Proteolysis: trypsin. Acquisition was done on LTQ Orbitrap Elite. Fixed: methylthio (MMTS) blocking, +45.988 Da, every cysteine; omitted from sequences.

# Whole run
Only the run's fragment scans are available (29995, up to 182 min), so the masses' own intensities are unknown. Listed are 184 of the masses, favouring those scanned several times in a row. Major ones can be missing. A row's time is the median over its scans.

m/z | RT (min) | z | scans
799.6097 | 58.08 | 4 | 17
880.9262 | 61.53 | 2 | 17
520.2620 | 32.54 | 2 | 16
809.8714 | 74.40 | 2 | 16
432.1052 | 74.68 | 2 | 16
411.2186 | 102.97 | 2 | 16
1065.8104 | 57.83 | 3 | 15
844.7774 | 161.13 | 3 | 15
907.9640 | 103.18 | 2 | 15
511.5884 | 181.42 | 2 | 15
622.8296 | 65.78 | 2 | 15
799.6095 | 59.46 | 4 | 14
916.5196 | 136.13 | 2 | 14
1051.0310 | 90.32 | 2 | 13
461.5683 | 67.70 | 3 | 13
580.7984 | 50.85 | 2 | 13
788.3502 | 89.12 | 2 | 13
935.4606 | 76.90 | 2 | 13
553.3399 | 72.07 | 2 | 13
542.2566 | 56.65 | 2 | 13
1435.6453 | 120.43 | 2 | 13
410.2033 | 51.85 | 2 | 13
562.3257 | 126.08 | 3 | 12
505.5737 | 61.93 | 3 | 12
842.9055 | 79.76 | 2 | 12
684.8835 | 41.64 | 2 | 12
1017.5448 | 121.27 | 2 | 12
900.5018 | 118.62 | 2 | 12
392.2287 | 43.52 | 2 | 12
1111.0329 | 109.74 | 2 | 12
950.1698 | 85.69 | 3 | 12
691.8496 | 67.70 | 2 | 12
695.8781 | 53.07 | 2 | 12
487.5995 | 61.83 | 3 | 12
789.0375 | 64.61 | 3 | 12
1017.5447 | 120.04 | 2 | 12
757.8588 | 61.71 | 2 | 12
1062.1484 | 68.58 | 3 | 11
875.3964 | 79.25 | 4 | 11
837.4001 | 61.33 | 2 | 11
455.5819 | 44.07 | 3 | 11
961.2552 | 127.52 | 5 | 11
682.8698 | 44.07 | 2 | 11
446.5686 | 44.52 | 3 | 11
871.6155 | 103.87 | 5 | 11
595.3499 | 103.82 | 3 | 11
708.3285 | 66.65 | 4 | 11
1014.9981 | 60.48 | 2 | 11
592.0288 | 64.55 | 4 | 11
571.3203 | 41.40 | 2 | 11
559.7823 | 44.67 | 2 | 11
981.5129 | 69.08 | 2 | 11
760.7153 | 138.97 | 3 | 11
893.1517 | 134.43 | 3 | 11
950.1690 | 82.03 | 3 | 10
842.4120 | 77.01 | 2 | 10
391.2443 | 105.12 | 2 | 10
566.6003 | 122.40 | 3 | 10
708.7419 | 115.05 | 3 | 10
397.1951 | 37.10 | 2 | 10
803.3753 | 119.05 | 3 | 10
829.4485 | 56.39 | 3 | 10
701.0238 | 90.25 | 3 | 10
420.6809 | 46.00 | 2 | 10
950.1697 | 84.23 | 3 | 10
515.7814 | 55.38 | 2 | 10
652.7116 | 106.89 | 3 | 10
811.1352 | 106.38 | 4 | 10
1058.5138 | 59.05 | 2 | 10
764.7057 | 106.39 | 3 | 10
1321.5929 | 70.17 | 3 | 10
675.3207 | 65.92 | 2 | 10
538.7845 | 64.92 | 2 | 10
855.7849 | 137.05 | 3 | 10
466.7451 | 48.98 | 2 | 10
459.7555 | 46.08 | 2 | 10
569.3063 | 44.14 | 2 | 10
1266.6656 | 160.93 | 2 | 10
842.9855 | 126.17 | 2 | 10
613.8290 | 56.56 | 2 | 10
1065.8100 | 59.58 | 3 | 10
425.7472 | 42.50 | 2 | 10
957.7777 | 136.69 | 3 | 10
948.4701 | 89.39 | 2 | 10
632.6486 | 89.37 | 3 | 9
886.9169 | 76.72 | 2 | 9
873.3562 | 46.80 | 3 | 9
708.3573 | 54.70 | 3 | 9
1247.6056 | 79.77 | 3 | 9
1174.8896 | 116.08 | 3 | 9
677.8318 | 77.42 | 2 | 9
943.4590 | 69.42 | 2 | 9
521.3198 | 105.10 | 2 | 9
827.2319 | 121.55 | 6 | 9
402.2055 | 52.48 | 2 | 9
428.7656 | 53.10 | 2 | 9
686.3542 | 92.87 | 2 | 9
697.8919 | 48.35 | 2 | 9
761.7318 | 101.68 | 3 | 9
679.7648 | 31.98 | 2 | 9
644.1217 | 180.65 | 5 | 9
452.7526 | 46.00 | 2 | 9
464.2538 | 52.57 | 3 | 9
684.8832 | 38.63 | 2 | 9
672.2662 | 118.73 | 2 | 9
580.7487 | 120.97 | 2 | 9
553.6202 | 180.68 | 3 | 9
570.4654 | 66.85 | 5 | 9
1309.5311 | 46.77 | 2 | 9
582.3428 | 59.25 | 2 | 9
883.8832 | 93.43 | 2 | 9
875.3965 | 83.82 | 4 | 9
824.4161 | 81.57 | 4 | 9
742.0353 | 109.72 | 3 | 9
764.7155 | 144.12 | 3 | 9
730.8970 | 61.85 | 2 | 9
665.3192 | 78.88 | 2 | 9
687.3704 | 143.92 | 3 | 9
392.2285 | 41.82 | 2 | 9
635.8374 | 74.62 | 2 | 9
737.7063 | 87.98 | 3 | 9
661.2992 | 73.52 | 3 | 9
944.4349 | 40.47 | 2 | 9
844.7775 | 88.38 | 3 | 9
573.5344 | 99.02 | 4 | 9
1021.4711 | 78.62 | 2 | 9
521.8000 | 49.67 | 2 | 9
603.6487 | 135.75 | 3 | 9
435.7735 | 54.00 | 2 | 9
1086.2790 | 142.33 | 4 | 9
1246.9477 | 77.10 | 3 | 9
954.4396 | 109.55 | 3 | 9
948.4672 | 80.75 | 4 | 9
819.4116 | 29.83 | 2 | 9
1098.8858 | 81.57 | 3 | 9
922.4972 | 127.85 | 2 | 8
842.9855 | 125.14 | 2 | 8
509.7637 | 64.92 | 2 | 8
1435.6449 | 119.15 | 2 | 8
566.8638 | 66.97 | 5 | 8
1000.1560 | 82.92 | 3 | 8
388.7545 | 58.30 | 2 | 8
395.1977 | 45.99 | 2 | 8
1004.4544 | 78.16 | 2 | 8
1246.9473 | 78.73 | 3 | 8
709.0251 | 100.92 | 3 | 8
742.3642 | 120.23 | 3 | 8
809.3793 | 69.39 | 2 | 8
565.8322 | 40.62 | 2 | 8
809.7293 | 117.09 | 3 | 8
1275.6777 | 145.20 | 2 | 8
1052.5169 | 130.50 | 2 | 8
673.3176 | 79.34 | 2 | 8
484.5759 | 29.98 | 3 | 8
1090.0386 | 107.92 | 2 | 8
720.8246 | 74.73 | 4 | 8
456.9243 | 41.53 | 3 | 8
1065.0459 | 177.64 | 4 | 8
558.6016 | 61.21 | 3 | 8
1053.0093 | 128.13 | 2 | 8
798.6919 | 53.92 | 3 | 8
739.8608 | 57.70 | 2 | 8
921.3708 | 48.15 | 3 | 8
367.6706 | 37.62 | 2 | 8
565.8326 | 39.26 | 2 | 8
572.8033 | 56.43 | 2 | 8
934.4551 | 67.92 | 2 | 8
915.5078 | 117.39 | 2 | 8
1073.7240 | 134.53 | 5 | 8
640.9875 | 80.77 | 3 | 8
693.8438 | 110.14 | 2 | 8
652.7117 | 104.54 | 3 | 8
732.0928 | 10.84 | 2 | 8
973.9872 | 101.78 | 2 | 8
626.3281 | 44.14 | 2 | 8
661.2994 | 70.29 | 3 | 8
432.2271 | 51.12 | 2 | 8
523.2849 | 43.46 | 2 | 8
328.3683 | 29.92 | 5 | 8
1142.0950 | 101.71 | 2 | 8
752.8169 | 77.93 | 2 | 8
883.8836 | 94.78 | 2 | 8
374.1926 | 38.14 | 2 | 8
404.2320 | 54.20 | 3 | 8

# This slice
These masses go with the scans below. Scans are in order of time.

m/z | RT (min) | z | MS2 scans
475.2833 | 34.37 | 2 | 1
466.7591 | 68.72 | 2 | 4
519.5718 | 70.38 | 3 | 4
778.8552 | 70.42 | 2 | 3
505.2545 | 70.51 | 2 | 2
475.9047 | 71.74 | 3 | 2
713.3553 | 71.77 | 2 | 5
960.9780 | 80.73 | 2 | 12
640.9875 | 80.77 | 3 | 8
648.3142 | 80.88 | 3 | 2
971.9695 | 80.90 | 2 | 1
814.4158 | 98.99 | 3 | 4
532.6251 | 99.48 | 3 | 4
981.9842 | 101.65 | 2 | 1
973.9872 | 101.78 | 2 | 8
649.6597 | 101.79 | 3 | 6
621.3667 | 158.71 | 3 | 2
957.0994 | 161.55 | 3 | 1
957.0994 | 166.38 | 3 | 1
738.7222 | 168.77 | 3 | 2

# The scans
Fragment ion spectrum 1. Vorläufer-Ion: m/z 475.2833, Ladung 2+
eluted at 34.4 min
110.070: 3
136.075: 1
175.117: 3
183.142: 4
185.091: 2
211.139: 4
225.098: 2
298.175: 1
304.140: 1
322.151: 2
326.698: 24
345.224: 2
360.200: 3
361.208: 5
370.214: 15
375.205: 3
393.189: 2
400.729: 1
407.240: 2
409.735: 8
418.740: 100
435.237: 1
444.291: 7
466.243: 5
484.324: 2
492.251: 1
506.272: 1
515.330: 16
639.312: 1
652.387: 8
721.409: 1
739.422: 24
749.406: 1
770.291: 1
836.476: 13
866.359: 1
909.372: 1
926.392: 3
Leading candidate: IPSHAVVAR (confidence 99%)
Assignments: y8^2 = 418.740; y6^2 = 326.698; y7 = 739.422; y5 = 515.330; y7^2 = 370.214; y8 = 836.476; y6 = 652.387; y8-18^2 = 409.735; y4 = 444.291; y7-18^2 = 361.208; H immonium = 110.070; y1 = 175.117; y3 = 345.224; internal-PSHA = 393.189; internal-PSH = 322.151; a4 = 407.240; internal-PS = 185.091; internal-SH = 225.098; internal-PSH-18 = 304.140; y7-18 = 721.409; b4 = 435.237; b3 = 298.175; b5 = 506.272

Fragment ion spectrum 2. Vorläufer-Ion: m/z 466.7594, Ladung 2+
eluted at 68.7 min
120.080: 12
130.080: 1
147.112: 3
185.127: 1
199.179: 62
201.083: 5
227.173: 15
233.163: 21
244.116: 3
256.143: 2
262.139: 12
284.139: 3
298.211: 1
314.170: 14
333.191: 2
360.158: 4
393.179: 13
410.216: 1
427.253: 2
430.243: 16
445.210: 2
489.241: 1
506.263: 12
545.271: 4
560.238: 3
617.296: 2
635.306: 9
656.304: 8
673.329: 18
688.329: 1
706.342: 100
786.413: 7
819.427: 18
Leading candidate: LIAELMDK (confidence 99%)
Assignments: y6 = 706.342; a2 = 199.179; y7 = 819.427; b2 = 227.173; internal-IAE = 314.170; y3 = 393.179; y4 = 506.263; y2 = 262.139; y5 = 635.306; internal-LMD = 360.158; y1 = 147.112; b4 = 427.253; internal-AELM = 445.210; y5-18 = 617.296; b3 = 298.211; y4-17 = 489.241; y6-18 = 688.329; internal-IA = 185.127; y7^2 = 410.216

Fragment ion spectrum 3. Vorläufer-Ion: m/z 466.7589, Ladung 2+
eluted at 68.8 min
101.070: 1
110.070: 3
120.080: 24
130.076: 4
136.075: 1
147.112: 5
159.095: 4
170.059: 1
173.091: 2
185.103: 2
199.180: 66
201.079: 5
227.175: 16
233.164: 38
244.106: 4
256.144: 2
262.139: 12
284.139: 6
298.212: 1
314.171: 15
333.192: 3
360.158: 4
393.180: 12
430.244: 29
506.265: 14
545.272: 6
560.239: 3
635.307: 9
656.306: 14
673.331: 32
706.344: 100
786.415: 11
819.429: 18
The same precursor as scan 2 and at about the same time. Recurring here: that scan's b3, y1, y2, y3, y4, y5, y6 and y7.
Leading candidate: LIAELMDK (confidence 99%)
Assignments: y6 = 706.344; a2 = 199.180; y7 = 819.429; b2 = 227.175; internal-IAE = 314.171; y4 = 506.265; y2 = 262.139; y3 = 393.180; y5 = 635.307; y1 = 147.112; internal-LMD = 360.158; b3 = 298.212

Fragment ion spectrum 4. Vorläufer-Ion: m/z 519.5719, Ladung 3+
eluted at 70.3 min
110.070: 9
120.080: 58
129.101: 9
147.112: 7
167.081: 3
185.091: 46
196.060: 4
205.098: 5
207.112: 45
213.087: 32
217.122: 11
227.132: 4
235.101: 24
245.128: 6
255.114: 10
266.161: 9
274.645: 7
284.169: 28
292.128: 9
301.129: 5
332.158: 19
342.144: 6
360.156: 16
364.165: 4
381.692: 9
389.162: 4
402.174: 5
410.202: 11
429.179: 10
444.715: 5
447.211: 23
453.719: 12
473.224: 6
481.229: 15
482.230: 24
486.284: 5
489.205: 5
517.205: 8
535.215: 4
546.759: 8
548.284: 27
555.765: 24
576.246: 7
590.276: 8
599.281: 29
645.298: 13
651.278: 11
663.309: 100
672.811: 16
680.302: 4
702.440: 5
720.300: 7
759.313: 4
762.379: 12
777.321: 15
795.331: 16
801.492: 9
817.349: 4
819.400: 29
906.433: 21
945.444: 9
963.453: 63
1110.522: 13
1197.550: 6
Leading candidate: DPFSFGSGVDTYHK (confidence 99%)
Assignments: y5 = 663.309; y9 = 963.453; F immonium = 120.080; a2 = 185.091; b2 = 213.087; y7 = 819.400; y11^2 = 599.281; y2 = 284.169; y4 = 548.284; y10^2 = 555.765; y9^2 = 482.230; y8 = 906.433; y5^2 = 332.158; b3 = 360.156; y12^2 = 672.811; b8 = 795.331; y13^3 = 481.229; b8-18 = 777.321; y5-18 = 645.298; y10 = 1110.522; y6 = 762.379; y8^2 = 453.719; b6 = 651.278; y7^2 = 410.202; b4-18 = 429.179; y6^2 = 381.692; internal-SFG = 292.128; H immonium = 110.070; y2-18 = 266.161; y1-18 = 129.101; y9-18 = 945.444; internal-DTYH = 517.205; y11-18^2 = 590.276; y10-18^2 = 546.759; y1 = 147.112; y4^2 = 274.645; b5-18 = 576.246; b7-18 = 720.300; y11 = 1197.550; y9-18^2 = 473.224; internal-PF = 245.128; b3-18 = 342.144; internal-YH = 301.129; internal-TYH = 402.174; y8-18^2 = 444.715; internal-FG = 205.098

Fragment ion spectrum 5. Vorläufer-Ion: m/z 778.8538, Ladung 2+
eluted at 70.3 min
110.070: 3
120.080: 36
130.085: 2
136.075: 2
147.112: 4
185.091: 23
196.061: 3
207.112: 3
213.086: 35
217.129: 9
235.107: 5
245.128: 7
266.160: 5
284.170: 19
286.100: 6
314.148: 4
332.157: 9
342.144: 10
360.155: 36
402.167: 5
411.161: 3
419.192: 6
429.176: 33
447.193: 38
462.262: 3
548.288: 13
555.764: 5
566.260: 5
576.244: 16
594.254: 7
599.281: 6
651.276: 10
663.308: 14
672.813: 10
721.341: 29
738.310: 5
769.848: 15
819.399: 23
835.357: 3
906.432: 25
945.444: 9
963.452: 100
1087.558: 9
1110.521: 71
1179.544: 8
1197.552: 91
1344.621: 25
The same neutral mass as scan 4, at another charge and at about the same time. The peaks in common include that scan's y7, y8, y9, y10, y10^2, y11, y11^2 and y12^2.
Leading candidate: DPFSFGSGVDTYHK (confidence 99%)
Assignments: y9 = 963.452; y11 = 1197.552; y10 = 1110.521; b3 = 360.155; F immonium = 120.080; b2 = 213.086; b4-18 = 429.176; y13^2 = 721.341; y8 = 906.432; y12 = 1344.621; y7 = 819.399; a2 = 185.091; y2 = 284.170; b5-18 = 576.244; parent-18^2 = 769.848; y5 = 663.308; y4 = 548.288; b3-18 = 342.144; b6 = 651.276; y12^2 = 672.813; y9-18 = 945.444; a3 = 332.157; y11-18 = 1179.544; b5 = 594.254; internal-PF = 245.128; y11^2 = 599.281; y2-18 = 266.160; y10^2 = 555.764; a5 = 566.260; b7 = 738.310; internal-FS = 235.107; y1 = 147.112; internal-FS-28 = 207.112; H immonium = 110.070; Y immonium = 136.075; y1-17 = 130.085

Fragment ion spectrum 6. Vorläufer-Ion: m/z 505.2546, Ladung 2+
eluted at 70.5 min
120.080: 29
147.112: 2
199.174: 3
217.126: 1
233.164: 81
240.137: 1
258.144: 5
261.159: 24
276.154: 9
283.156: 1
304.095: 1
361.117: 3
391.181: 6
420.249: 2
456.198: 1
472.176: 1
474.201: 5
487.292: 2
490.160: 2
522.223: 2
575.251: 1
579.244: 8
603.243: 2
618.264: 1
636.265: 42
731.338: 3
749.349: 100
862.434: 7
Leading candidate: FILGGMDEK (confidence 99%)
Assignments: y7 = 749.349; a2 = 233.164; y6 = 636.265; F immonium = 120.080; b2 = 261.159; y2 = 276.154; y5 = 579.244; y8 = 862.434; y3 = 391.181; y2-18 = 258.144; internal-GGMD = 361.117; y7-18 = 731.338; y4 = 522.223; y1 = 147.112; internal-GMD = 304.095

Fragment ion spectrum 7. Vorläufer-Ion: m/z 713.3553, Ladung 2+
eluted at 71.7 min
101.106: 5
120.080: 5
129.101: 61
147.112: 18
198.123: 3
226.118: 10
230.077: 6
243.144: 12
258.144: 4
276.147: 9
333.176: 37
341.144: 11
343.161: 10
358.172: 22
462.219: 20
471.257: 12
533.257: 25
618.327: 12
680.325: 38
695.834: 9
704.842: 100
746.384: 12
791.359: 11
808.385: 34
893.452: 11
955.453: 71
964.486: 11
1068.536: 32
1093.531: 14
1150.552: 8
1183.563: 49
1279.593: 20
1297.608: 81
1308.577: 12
Leading candidate: KNDLFQFAEGEK (confidence 99%)
Assignments: parent-17^2 = 704.842; y11 = 1297.608; y8 = 955.453; y1-18 = 129.101; y10 = 1183.563; y6 = 680.325; y3 = 333.176; y7 = 808.385; y9 = 1068.536; y5 = 533.257; b3 = 358.172; y4 = 462.219; b11 = 1279.593; y1 = 147.112; b9 = 1093.531; b4 = 471.257; b5 = 618.327; b2 = 243.144; b6 = 746.384; b3-17 = 341.144; y7-17 = 791.359; b8 = 964.486; b7 = 893.452; internal-NDL = 343.161; b2-17 = 226.118; b10 = 1150.552; internal-ND = 230.077; a1 = 101.106; F immonium = 120.080; y2-18 = 258.144

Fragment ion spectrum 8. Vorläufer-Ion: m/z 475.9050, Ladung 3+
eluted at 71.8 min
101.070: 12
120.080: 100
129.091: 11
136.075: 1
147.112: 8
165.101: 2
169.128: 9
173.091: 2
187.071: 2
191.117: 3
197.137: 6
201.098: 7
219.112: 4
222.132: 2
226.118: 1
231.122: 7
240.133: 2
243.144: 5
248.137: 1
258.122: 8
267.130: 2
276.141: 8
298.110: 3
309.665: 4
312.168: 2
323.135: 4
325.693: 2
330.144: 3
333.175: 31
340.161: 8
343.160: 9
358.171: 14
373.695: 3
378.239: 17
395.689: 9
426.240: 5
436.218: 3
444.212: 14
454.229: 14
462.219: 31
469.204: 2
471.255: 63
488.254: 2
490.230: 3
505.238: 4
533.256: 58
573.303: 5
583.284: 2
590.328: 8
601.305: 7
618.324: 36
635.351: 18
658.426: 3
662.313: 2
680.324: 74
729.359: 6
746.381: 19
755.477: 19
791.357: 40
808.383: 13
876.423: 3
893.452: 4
The same neutral mass as scan 7, in a different charge state and at about the same time. Recurring here: that scan's b6, b7, y1, y3, y4, y5, y6 and y7.
Leading candidate: KNDLFQFAEGEK (confidence 99%)
Assignments: F immonium = 120.080; y6 = 680.324; b4 = 471.255; y5 = 533.256; y7-17 = 791.357; b5 = 618.324; y3 = 333.175; y4 = 462.219; b6 = 746.381; y4-18 = 444.212; b3 = 358.171; b4-17 = 454.229; y7 = 808.383; Q immonium = 101.070; internal-NDL = 343.160; y7-18^2 = 395.689; y1 = 147.112; a5 = 590.328; b3-18 = 340.161; b6-17 = 729.359; b2 = 243.144; b5^2 = 309.665; internal-FA = 219.112; b7 = 893.452; b6^2 = 373.695; internal-FA-28 = 191.117; internal-NDLF = 490.230; b7-17 = 876.423; y5^2 = 267.130; internal-EG = 187.071; y6-18 = 662.313; y10-18^2 = 583.284; b2-17 = 226.118

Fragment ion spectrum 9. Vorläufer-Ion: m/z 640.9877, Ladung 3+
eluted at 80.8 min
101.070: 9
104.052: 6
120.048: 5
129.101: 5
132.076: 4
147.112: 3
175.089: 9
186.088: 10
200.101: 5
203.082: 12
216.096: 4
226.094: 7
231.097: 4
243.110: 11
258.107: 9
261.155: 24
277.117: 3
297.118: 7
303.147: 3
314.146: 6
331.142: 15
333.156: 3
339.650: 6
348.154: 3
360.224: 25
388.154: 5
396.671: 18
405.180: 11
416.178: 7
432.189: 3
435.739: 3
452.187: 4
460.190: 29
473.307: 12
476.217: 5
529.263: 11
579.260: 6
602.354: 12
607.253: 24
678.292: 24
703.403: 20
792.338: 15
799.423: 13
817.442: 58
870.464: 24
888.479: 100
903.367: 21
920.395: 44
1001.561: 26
Leading candidate: MAQEFANQLANTEIVNK (confidence 99%)
Assignments: y8 = 888.479; y7 = 817.442; b8 = 920.395; b4 = 460.190; y9 = 1001.561; y3 = 360.224; b5 = 607.253; y8-18 = 870.464; y2 = 261.155; b6 = 678.292; b8-17 = 903.367; y6 = 703.403; b3 = 331.142; b7 = 792.338; y7-18 = 799.423; y5 = 602.354; y4 = 473.307; b2 = 203.082; internal-NQ = 243.110; internal-AN = 186.088; a2 = 175.089; Q immonium = 101.070; internal-QE = 258.107; internal-ANTE = 416.178; internal-ANQ = 314.146; M immonium = 104.052; a5 = 579.260; y1-18 = 129.101; internal-AQ = 200.101; internal-AQEF = 476.217; internal-NT = 216.096; internal-TE = 231.097; y1 = 147.112; internal-EFA = 348.154; y8-18^2 = 435.739; a4 = 432.189; internal-EF = 277.117; a3 = 303.147; internal-FAN = 333.156

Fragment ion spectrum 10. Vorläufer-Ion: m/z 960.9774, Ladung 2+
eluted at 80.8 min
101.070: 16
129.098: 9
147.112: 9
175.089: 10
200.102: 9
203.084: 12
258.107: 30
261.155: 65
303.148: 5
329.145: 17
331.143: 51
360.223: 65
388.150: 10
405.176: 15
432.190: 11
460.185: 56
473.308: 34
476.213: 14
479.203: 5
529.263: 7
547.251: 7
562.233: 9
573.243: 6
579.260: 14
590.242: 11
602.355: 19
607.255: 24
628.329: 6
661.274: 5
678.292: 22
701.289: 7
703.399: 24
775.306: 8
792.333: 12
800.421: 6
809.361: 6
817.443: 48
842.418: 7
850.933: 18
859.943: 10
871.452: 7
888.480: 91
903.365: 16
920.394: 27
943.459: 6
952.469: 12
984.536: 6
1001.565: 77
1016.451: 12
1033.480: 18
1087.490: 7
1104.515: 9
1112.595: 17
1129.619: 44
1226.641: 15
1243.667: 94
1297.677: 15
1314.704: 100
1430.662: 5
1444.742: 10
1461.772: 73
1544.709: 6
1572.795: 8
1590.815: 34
Same neutral mass as scan 9, in a different charge state and at about the same time. Shared peaks include that scan's y2, y3, y4, y5, y6, y7, y8 and y9.
Leading candidate: MAQEFANQLANTEIVNK (confidence 99%)
Assignments: y12 = 1314.704; y11 = 1243.667; y8 = 888.480; y9 = 1001.565; y13 = 1461.772; y2 = 261.155; y3 = 360.223; b4 = 460.185; b3 = 331.143; y7 = 817.443; y10 = 1129.619; y4 = 473.308; y14 = 1590.815; internal-QE = 258.107; b8 = 920.394; b5 = 607.255; y6 = 703.399; b6 = 678.292; y5 = 602.355; y15-18^2 = 850.933; b9 = 1033.480; y10-17 = 1112.595; internal-AQE = 329.145; Q immonium = 101.070; b8-17 = 903.365; y12-17 = 1297.677; internal-QEF = 405.176; y11-17 = 1226.641; a5 = 579.260; internal-AQEF = 476.213; b7 = 792.333; b2 = 203.084; parent-17^2 = 952.469; b9-17 = 1016.451; a4 = 432.190; y13-17 = 1444.742; a2 = 175.089; y15^2 = 859.943; b10 = 1104.515; y1 = 147.112; internal-AQ = 200.102; b7-17 = 775.306; y14-18 = 1572.795; y8-17 = 871.452; b10-17 = 1087.490; y9-17 = 984.536; y7-17 = 800.421; b14-17 = 1544.709; a3 = 303.148

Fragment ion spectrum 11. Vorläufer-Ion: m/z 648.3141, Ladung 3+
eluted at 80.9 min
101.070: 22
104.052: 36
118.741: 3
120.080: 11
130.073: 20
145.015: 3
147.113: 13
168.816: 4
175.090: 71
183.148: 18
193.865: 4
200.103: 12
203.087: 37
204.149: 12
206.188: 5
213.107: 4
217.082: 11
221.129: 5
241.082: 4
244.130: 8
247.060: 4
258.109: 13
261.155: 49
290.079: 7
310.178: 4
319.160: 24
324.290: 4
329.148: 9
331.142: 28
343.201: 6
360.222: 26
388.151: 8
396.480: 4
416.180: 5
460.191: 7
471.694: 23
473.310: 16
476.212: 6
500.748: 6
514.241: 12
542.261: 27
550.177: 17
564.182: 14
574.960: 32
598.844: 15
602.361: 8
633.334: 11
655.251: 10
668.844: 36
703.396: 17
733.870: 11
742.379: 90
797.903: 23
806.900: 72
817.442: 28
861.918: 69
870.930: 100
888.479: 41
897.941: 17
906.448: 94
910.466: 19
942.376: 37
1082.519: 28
Leading candidate: no reliable match

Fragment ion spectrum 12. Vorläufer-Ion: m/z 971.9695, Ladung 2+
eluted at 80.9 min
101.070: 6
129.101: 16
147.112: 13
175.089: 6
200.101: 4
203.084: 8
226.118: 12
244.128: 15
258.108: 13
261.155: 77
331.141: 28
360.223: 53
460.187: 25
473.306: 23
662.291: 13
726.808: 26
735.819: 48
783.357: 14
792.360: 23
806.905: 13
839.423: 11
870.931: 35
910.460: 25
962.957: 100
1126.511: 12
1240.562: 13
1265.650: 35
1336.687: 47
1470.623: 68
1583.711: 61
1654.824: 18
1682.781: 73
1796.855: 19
Against scan 9, the neutral mass is about 21.98 Da heavier. The peaks in common include that scan's b2, b3, b4, y1, y2, y3 and y4. Moved by the same mass: scan 9's y7 to 839.423, y8 to 910.460.
Leading candidate: MAQEFANQLANTEIVNK with a sodium ion in place of a proton (+21.982 Da); the site is not settled (confidence 90%)
Assignments: parent-18^2 = 962.957; y2 = 261.155; b15 = 1682.781; b13 = 1470.623; b14 = 1583.711; y3 = 360.223; y12 = 1336.687; y11 = 1265.650; y15^2 = 870.931; b3 = 331.141; y8 = 910.460; b4 = 460.187; y4 = 473.306; b16 = 1796.855; y1-18 = 129.101; y2-17 = 244.128; internal-QE = 258.108; y14^2 = 806.905; y1 = 147.112; y7 = 839.423; b2 = 203.084; Q immonium = 101.070; a2 = 175.089; internal-AQ = 200.101

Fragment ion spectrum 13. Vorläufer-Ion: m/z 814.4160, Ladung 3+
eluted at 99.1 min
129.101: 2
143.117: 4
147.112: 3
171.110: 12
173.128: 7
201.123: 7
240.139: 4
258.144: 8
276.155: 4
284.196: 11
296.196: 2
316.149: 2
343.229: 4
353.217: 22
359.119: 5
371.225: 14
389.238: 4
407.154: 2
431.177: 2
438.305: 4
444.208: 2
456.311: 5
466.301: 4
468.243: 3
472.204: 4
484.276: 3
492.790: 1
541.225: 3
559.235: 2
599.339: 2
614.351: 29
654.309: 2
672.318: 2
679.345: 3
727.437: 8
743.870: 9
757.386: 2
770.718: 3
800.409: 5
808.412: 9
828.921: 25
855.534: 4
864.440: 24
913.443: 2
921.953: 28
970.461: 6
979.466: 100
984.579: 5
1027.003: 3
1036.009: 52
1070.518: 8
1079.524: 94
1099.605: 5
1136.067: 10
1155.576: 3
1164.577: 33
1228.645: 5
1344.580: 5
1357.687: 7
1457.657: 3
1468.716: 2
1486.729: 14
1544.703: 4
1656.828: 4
Leading candidate: LGLSIDDAGIEEEDEKLPQLEK (confidence 99%)
Assignments: y17^2 = 979.466; y19^2 = 1079.524; y18^2 = 1036.009; y21^2 = 1164.577; y5 = 614.351; y16^2 = 921.953; y14^2 = 828.921; y15^2 = 864.440; b4-18 = 353.217; b4 = 371.225; y12 = 1486.729; b2 = 171.110; b3 = 284.196; y20^2 = 1136.067; y12^2 = 743.870; parent-18^3 = 808.412; y2-18 = 258.144; y19-18^2 = 1070.518; y6 = 727.437; internal-LS-28 = 173.128; internal-LS = 201.123; y11 = 1357.687; y17-18^2 = 970.461; y10 = 1228.645; y13^2 = 800.409; internal-DDAG = 359.119; y8 = 984.579; y9 = 1099.605; y2 = 276.155; y14 = 1656.828; b5-18 = 466.301; y3 = 389.238; a2 = 143.117; y7 = 855.534; y11^2 = 679.345; y21-18^2 = 1155.576; b19^2 = 1027.003; y8-17^2 = 484.276; internal-PQLE = 468.243; y1 = 147.112; b14 = 1457.657; y1-18 = 129.101; b6 = 599.339; internal-SIDD = 431.177; internal-SID = 316.149; y16-17^2 = 913.443; y12-18 = 1468.716; y8^2 = 492.790

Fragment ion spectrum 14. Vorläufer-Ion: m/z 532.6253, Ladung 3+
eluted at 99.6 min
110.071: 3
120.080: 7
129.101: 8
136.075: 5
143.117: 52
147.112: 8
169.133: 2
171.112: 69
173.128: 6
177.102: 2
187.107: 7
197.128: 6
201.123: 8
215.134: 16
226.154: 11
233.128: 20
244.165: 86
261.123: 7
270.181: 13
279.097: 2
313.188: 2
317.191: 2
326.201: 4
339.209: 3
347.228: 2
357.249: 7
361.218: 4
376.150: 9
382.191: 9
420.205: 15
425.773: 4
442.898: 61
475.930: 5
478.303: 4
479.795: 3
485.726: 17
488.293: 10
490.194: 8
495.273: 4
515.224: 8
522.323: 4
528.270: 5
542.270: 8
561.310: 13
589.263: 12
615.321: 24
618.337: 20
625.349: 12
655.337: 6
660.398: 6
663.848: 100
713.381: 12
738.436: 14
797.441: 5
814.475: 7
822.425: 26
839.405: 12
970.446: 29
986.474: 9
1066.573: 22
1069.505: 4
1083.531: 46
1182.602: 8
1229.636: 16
Leading candidate: AVVPYDNVLHMIPK (confidence 99%)
Assignments: y11^2 = 663.848; y2 = 244.165; b2 = 171.112; y11^3 = 442.898; a2 = 143.117; y10^2 = 615.321; y9 = 1066.573; internal-PY-28 = 233.128; y10 = 1229.636; y6 = 738.436; b3 = 270.181; internal-PYDNV = 589.263; y5 = 625.349; y12^2 = 713.381; y2-18 = 226.154; y4 = 488.293; internal-LHM = 382.191; internal-PYD = 376.150; y1 = 147.112; y1-18 = 129.101; internal-PYDN = 490.194; y3 = 357.249; internal-PY = 261.123; internal-VP = 197.128; y11-17^2 = 655.337; Y immonium = 136.075; internal-LHMI = 495.273; H immonium = 110.071; internal-VP-28 = 169.133; internal-YD = 279.097

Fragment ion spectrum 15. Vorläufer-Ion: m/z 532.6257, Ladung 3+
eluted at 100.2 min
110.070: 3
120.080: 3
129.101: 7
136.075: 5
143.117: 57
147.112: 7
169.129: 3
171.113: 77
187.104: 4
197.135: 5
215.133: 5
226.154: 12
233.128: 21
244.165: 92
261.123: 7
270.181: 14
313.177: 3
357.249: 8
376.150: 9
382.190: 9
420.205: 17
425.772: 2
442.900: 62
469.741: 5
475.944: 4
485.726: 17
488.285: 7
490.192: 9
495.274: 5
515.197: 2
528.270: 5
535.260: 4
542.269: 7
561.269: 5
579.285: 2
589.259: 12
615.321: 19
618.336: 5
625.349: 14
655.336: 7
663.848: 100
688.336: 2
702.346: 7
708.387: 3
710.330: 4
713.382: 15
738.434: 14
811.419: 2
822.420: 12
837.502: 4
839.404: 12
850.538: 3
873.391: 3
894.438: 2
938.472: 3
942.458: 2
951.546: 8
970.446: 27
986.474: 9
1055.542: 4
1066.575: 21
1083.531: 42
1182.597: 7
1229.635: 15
Same precursor as scan 14. Recurring here: scan 14's y5, y6, y9, y10, y10^2, y11^2, y11^3 and y12^2.
Leading candidate: AVVPYDNVLHMIPK (confidence 99%)
Assignments: y11^2 = 663.848; y2 = 244.165; b2 = 171.113; y11^3 = 442.900; a2 = 143.117; y9 = 1066.575; internal-PY-28 = 233.128; y10^2 = 615.321; y10 = 1229.635; y12^2 = 713.382; b3 = 270.181; y5 = 625.349; y6 = 738.434; y2-18 = 226.154; internal-PYDNV = 589.259; internal-PYD = 376.150; internal-LHM = 382.190; internal-PYDN = 490.192; y8 = 951.546; y3 = 357.249; internal-PYDNVL = 702.346; y11-17^2 = 655.336; y1 = 147.112; y4 = 488.285; y1-18 = 129.101; internal-PY = 261.123; internal-LHMI = 495.274; Y immonium = 136.075; y7 = 837.502; y5^2 = 313.177; H immonium = 110.070

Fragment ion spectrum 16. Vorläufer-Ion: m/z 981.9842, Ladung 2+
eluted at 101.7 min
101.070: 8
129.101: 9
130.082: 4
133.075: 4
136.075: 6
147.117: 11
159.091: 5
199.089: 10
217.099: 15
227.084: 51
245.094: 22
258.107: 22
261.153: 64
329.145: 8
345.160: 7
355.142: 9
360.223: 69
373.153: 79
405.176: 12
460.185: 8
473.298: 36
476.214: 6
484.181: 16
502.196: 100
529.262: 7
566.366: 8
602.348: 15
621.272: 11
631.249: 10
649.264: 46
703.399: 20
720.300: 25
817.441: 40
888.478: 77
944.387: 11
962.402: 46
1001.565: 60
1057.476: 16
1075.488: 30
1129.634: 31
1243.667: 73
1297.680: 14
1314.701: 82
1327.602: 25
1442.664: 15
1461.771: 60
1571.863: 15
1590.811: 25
Compared with scan 9, the neutral mass is about 42.01 Da heavier. The peaks in common include that scan's y2, y3, y5, y6, y7, y8 and y9. Moved by the same mass: scan 9's b2 to 245.094, b3 to 373.153, b4 to 502.196, b5 to 649.264, b6 to 720.300.
Leading candidate: (+26)-M(ox)AQEFANQLANTEIVNK (confidence 55%); else anything else (confidence 45%)
Assignments: b4 = 502.196; y12 = 1314.701; b3 = 373.153; y8 = 888.478; y11 = 1243.667; y3 = 360.223; y2 = 261.153; y9 = 1001.565; y13 = 1461.771; b2-18 = 227.084; b8 = 962.402; b5 = 649.264; y7 = 817.441; b9 = 1075.488; b6 = 720.300; y14 = 1590.811; internal-QE = 258.107; b2 = 245.094; y6 = 703.399; b9-18 = 1057.476; b4-18 = 484.181; a2 = 217.099; y5 = 602.348; y12-17 = 1297.680; internal-QEF = 405.176; b8-18 = 944.387; a5 = 621.272; b5-18 = 631.249; y1-18 = 129.101; b3-18 = 355.142; internal-AQE = 329.145; Q immonium = 101.070; a3 = 345.160; internal-AQEF = 476.214

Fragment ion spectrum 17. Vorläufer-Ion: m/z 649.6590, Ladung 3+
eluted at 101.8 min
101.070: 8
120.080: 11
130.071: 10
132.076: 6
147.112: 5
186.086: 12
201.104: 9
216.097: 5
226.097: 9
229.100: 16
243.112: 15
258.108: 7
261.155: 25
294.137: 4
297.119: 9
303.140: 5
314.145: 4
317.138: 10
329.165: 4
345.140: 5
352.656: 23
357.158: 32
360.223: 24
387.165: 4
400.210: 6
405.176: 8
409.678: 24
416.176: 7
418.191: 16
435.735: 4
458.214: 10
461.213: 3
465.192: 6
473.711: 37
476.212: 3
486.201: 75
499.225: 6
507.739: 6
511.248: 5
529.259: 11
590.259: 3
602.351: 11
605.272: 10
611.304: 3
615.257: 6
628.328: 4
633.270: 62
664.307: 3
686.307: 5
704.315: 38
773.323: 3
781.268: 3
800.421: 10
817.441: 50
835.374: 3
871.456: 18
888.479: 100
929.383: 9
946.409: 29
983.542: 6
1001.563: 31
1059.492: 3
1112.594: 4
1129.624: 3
Compared with scan 9, this peptide measures about 26.01 Da heavier. The peaks in common include that scan's y1, y2, y3, y5, y7, y8 and y9. Shifted by that mass: scan 9's b2 to 229.100, b3 to 357.158, b4 to 486.201, b5 to 633.270, b8 to 946.409.
Leading candidate: (+26)-MAQEFANQLANTEIVNK (confidence 80%); else anything else (confidence 20%)
Assignments: y8 = 888.479; b4 = 486.201; b5 = 633.270; y7 = 817.441; b3 = 357.158; y9 = 1001.563; b8 = 946.409; y2 = 261.155; y3 = 360.223; y8-17 = 871.456; b2 = 229.100; internal-AN = 186.086; y5 = 602.351; F immonium = 120.080; y7-17 = 800.421; a5 = 605.272; b8-17 = 929.383; a2 = 201.104; internal-QEF = 405.176; Q immonium = 101.070; internal-QE = 258.108; internal-ANTE = 416.176; y9-18 = 983.542; b5-18 = 615.257; internal-NTE = 345.140; internal-NT = 216.097; y1 = 147.112; a3 = 329.165; y10-17 = 1112.594; internal-ANQ = 314.145; internal-QEF-18 = 387.165; y8-18^2 = 435.735; internal-AQEF = 476.212; internal-FANQ = 461.213; b9 = 1059.492; y10 = 1129.624

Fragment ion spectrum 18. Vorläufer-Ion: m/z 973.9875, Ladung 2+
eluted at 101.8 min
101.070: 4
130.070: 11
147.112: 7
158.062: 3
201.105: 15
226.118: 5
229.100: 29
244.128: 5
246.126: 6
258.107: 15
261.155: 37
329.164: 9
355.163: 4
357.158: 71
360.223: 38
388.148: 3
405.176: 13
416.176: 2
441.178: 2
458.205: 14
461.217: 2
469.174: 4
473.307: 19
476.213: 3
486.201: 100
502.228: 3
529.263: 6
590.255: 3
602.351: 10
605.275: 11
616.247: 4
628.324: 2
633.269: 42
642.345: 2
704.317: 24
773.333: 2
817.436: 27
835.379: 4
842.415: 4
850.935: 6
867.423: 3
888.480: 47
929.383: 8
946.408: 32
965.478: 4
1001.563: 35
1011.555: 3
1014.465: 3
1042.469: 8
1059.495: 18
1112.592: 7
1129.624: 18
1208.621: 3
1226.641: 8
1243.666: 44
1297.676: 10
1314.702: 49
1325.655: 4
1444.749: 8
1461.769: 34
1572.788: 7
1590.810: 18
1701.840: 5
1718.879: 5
Against scan 9, the neutral mass is about 26.02 Da heavier. The peaks in common include that scan's y1, y2, y3, y4, y5, y7, y8 and y9. Moved by the same mass: scan 9's b2 to 229.100, b3 to 357.158, b4 to 486.201, b5 to 633.269, b6 to 704.317.
Leading candidate: (+26)-MAQEFANQLANTEIVNK (confidence 85%); else anything else (confidence 15%)
Assignments: b4 = 486.201; b3 = 357.158; y12 = 1314.702; y8 = 888.480; y11 = 1243.666; b5 = 633.269; y3 = 360.223; y2 = 261.155; y9 = 1001.563; y13 = 1461.769; b8 = 946.408; b2 = 229.100; y7 = 817.436; b6 = 704.317; y4 = 473.307; b9 = 1059.495; y14 = 1590.810; y10 = 1129.624; internal-QE = 258.107; a2 = 201.105; a4 = 458.205; internal-QEF = 405.176; a1 = 130.070; a5 = 605.275; y5 = 602.351; y12-17 = 1297.676; a3 = 329.164; y11-17 = 1226.641; y13-17 = 1444.749; b8-17 = 929.383; b9-17 = 1042.469; y10-17 = 1112.592; y14-18 = 1572.788; y1 = 147.112; y15-18^2 = 850.935; y15 = 1718.879; y15-17 = 1701.840; y2-17 = 244.128; b4-17 = 469.174; Q immonium = 101.070; parent-17^2 = 965.478; b5-17 = 616.247; internal-AQEF = 476.213; b1 = 158.062; internal-FANQ = 461.217; internal-ANTE = 416.176

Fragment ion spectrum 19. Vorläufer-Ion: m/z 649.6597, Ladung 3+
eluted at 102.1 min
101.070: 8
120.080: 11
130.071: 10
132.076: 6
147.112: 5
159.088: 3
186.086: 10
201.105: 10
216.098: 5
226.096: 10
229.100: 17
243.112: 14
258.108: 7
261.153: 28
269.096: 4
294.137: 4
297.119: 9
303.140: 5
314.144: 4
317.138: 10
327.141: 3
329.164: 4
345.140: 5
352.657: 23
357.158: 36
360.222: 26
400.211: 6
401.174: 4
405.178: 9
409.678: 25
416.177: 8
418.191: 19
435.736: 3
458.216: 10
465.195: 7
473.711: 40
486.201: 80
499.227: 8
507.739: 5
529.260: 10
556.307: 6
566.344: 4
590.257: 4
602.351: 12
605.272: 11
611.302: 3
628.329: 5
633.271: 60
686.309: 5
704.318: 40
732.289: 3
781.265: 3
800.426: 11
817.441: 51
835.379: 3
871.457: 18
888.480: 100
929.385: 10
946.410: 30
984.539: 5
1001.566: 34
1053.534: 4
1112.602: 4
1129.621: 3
Same neutral mass as scan 18, at another charge and at about the same time. Shared peaks include that scan's y1, y2, y3, y5, y7, y8, y9 and y10.
Leading candidate: (+26)-MAQEFANQLANTEIVNK (confidence 85%); else anything else (confidence 15%)
Assignments: y8 = 888.480; b4 = 486.201; b5 = 633.271; y7 = 817.441; b3 = 357.158; y9 = 1001.566; b8 = 946.410; y2 = 261.153; y3 = 360.222; y8-17 = 871.457; b2 = 229.100; y5 = 602.351; a5 = 605.272; F immonium = 120.080; internal-AN = 186.086; b8-17 = 929.385; a2 = 201.105; a1 = 130.071; internal-QEF = 405.178; internal-ANTE = 416.177; Q immonium = 101.070; internal-QE = 258.108; y10-18^2 = 556.307; internal-NTE = 345.140; y9-17 = 984.539; internal-NT = 216.098; y1 = 147.112; internal-ANQ = 314.144; a3 = 329.164; y10-17 = 1112.602; y8-18^2 = 435.736; y10 = 1129.621

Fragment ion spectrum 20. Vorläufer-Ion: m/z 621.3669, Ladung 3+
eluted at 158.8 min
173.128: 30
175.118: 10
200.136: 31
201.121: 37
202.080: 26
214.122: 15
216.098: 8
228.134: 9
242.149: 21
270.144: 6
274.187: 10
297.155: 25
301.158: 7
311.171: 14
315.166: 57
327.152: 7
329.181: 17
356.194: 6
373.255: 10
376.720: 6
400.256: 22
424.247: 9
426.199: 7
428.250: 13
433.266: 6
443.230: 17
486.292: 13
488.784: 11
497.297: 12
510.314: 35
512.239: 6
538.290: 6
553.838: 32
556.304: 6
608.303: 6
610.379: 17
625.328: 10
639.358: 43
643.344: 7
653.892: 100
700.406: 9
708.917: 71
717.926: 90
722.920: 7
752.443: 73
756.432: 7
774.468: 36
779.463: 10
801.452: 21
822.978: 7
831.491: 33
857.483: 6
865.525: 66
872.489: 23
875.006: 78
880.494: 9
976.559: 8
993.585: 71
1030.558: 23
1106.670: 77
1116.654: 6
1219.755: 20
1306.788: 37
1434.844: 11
Leading candidate: ISNIQSILQILEHVVR (confidence 99%)
Assignments: y11^2 = 653.892; y12^2 = 717.926; y15^2 = 875.006; y9 = 1106.670; y6 = 752.443; y8 = 993.585; y12-18^2 = 708.917; y7 = 865.525; b3 = 315.166; y5 = 639.358; y11 = 1306.788; b2 = 201.121; y13^2 = 774.468; y4 = 510.314; y14^2 = 831.491; y9^2 = 553.838; a2 = 173.128; internal-SN = 202.080; b3-18 = 297.155; a4 = 400.256; internal-IQ = 242.149; y10 = 1219.755; y10^2 = 610.379; internal-IQS = 329.181; internal-IQS-18 = 311.171; b4 = 428.250; y8^2 = 497.297; y12 = 1434.844; y8-17^2 = 488.784; y1 = 175.118; y2 = 274.187; y3 = 373.255; b6-18 = 625.328; internal-NI = 228.134; internal-QS = 216.098; y8-17 = 976.559; b7 = 756.432; b6 = 643.344; y14-17^2 = 822.978; y6^2 = 376.720; y7^2 = 433.266; internal-NIQ = 356.194; b5 = 556.304

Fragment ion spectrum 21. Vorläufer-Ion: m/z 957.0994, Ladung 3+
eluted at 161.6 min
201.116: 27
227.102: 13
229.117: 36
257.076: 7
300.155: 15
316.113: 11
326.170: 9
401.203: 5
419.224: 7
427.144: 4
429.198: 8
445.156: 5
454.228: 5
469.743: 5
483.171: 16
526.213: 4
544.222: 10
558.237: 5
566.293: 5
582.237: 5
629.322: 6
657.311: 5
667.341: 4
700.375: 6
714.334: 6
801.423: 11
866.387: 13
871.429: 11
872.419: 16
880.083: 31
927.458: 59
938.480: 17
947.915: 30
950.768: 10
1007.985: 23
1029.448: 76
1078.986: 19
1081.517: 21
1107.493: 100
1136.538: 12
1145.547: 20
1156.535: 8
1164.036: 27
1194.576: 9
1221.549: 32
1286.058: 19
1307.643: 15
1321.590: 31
Leading candidate: VEAEDVGVYYCANLQELPYTFGGGTK (confidence 90%)
Assignments: b10-18 = 1107.493; y9 = 927.458; b2 = 229.117; b3 = 300.155; internal-AED = 316.113; b5 = 544.222; b4 = 429.198; y5 = 419.224; y6 = 566.293; internal-EAED = 445.156; a4 = 401.203; b5-18 = 526.213; y7 = 667.341

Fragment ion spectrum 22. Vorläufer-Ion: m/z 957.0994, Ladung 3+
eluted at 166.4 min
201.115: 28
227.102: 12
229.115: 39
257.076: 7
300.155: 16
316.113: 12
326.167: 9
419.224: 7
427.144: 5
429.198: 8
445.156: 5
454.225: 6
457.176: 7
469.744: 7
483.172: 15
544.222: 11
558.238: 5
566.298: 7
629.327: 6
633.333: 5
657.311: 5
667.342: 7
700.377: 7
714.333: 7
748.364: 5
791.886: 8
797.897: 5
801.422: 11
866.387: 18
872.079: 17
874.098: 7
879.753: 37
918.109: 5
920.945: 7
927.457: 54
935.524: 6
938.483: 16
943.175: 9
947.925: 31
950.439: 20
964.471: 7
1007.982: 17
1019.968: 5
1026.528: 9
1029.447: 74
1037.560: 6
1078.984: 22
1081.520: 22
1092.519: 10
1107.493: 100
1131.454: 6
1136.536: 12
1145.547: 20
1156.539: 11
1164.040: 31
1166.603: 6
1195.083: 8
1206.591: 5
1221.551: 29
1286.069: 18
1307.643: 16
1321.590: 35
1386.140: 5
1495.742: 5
The same precursor as scan 21, but 5 min later. The peaks in common include scan 21's b2, b3, b4, b5, y5, y6, y7 and y9.
Leading candidate: VEAEDVGVYYCANLQELPYTFGGGTK (confidence 90%)
Assignments: b10-18 = 1107.493; y9 = 927.457; b2 = 229.115; b3 = 300.155; internal-AED = 316.113; b5 = 544.222; b4 = 429.198; y5 = 419.224; y7 = 667.342; y6 = 566.298; internal-EAED = 445.156

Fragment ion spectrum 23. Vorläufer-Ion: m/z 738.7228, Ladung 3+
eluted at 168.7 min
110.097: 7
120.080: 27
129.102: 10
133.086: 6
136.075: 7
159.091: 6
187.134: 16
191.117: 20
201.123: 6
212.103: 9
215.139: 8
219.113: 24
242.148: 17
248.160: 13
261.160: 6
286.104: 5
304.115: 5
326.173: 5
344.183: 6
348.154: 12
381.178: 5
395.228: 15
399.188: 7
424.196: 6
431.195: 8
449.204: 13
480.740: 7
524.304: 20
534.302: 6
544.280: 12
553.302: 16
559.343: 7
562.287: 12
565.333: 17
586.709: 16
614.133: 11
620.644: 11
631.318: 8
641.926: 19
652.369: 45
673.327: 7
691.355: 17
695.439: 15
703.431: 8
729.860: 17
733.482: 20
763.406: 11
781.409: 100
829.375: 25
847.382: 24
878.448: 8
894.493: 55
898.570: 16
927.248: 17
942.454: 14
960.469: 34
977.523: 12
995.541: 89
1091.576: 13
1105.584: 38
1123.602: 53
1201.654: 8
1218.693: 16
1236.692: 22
Leading candidate: FAETLESSIIQTIESGLFTK (confidence 99%)
Assignments: y7 = 781.409; y9 = 995.541; y8 = 894.493; y10 = 1123.602; y6 = 652.369; y10-18 = 1105.584; b9-18 = 960.469; F immonium = 120.080; b8-18 = 847.382; b2 = 219.113; y11 = 1236.692; a2 = 191.117; internal-IQ = 242.148; y5 = 565.333; y10-18^2 = 553.302; y3 = 395.228; b10 = 1091.576; b4 = 449.204; y2 = 248.160; b5 = 562.287; b5-18 = 544.280; y9-18 = 977.523; b3 = 348.154; y7-18 = 763.406; y1-18 = 129.102; internal-TL = 215.139; b4-18 = 431.195; b6-18 = 673.327; internal-SI = 201.123; internal-ETL = 344.183; internal-LF = 261.160; internal-ETL-18 = 326.173; internal-ESS = 304.115; internal-ESS-18 = 286.104

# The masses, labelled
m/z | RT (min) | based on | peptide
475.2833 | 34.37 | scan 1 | IPSHAVVAR
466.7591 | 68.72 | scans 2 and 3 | LIAELMDK
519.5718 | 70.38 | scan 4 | DPFSFGSGVDTYHK
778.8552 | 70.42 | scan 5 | DPFSFGSGVDTYHK
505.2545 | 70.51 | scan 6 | FILGGMDEK
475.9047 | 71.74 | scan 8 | KNDLFQFAEGEK
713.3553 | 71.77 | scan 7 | KNDLFQFAEGEK
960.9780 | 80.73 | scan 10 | MAQEFANQLANTEIVNK
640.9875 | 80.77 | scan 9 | MAQEFANQLANTEIVNK
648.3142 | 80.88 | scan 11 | unassigned
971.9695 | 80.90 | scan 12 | MAQEFANQLANTEIVNK + a sodium ion in place of a proton (+21.982 Da) (site open)
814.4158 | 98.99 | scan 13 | LGLSIDDAGIEEEDEKLPQLEK
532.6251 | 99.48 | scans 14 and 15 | AVVPYDNVLHMIPK
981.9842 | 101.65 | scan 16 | (+26)-M(ox)AQEFANQLANTEIVNK (uncertain)
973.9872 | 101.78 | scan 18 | (+26)-MAQEFANQLANTEIVNK
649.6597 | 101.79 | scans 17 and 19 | (+26)-MAQEFANQLANTEIVNK
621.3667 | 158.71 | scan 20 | ISNIQSILQILEHVVR
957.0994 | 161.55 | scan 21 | VEAEDVGVYYCANLQELPYTFGGGTK
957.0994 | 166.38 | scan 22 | VEAEDVGVYYCANLQELPYTFGGGTK
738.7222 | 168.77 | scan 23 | FAETLESSIIQTIESGLFTK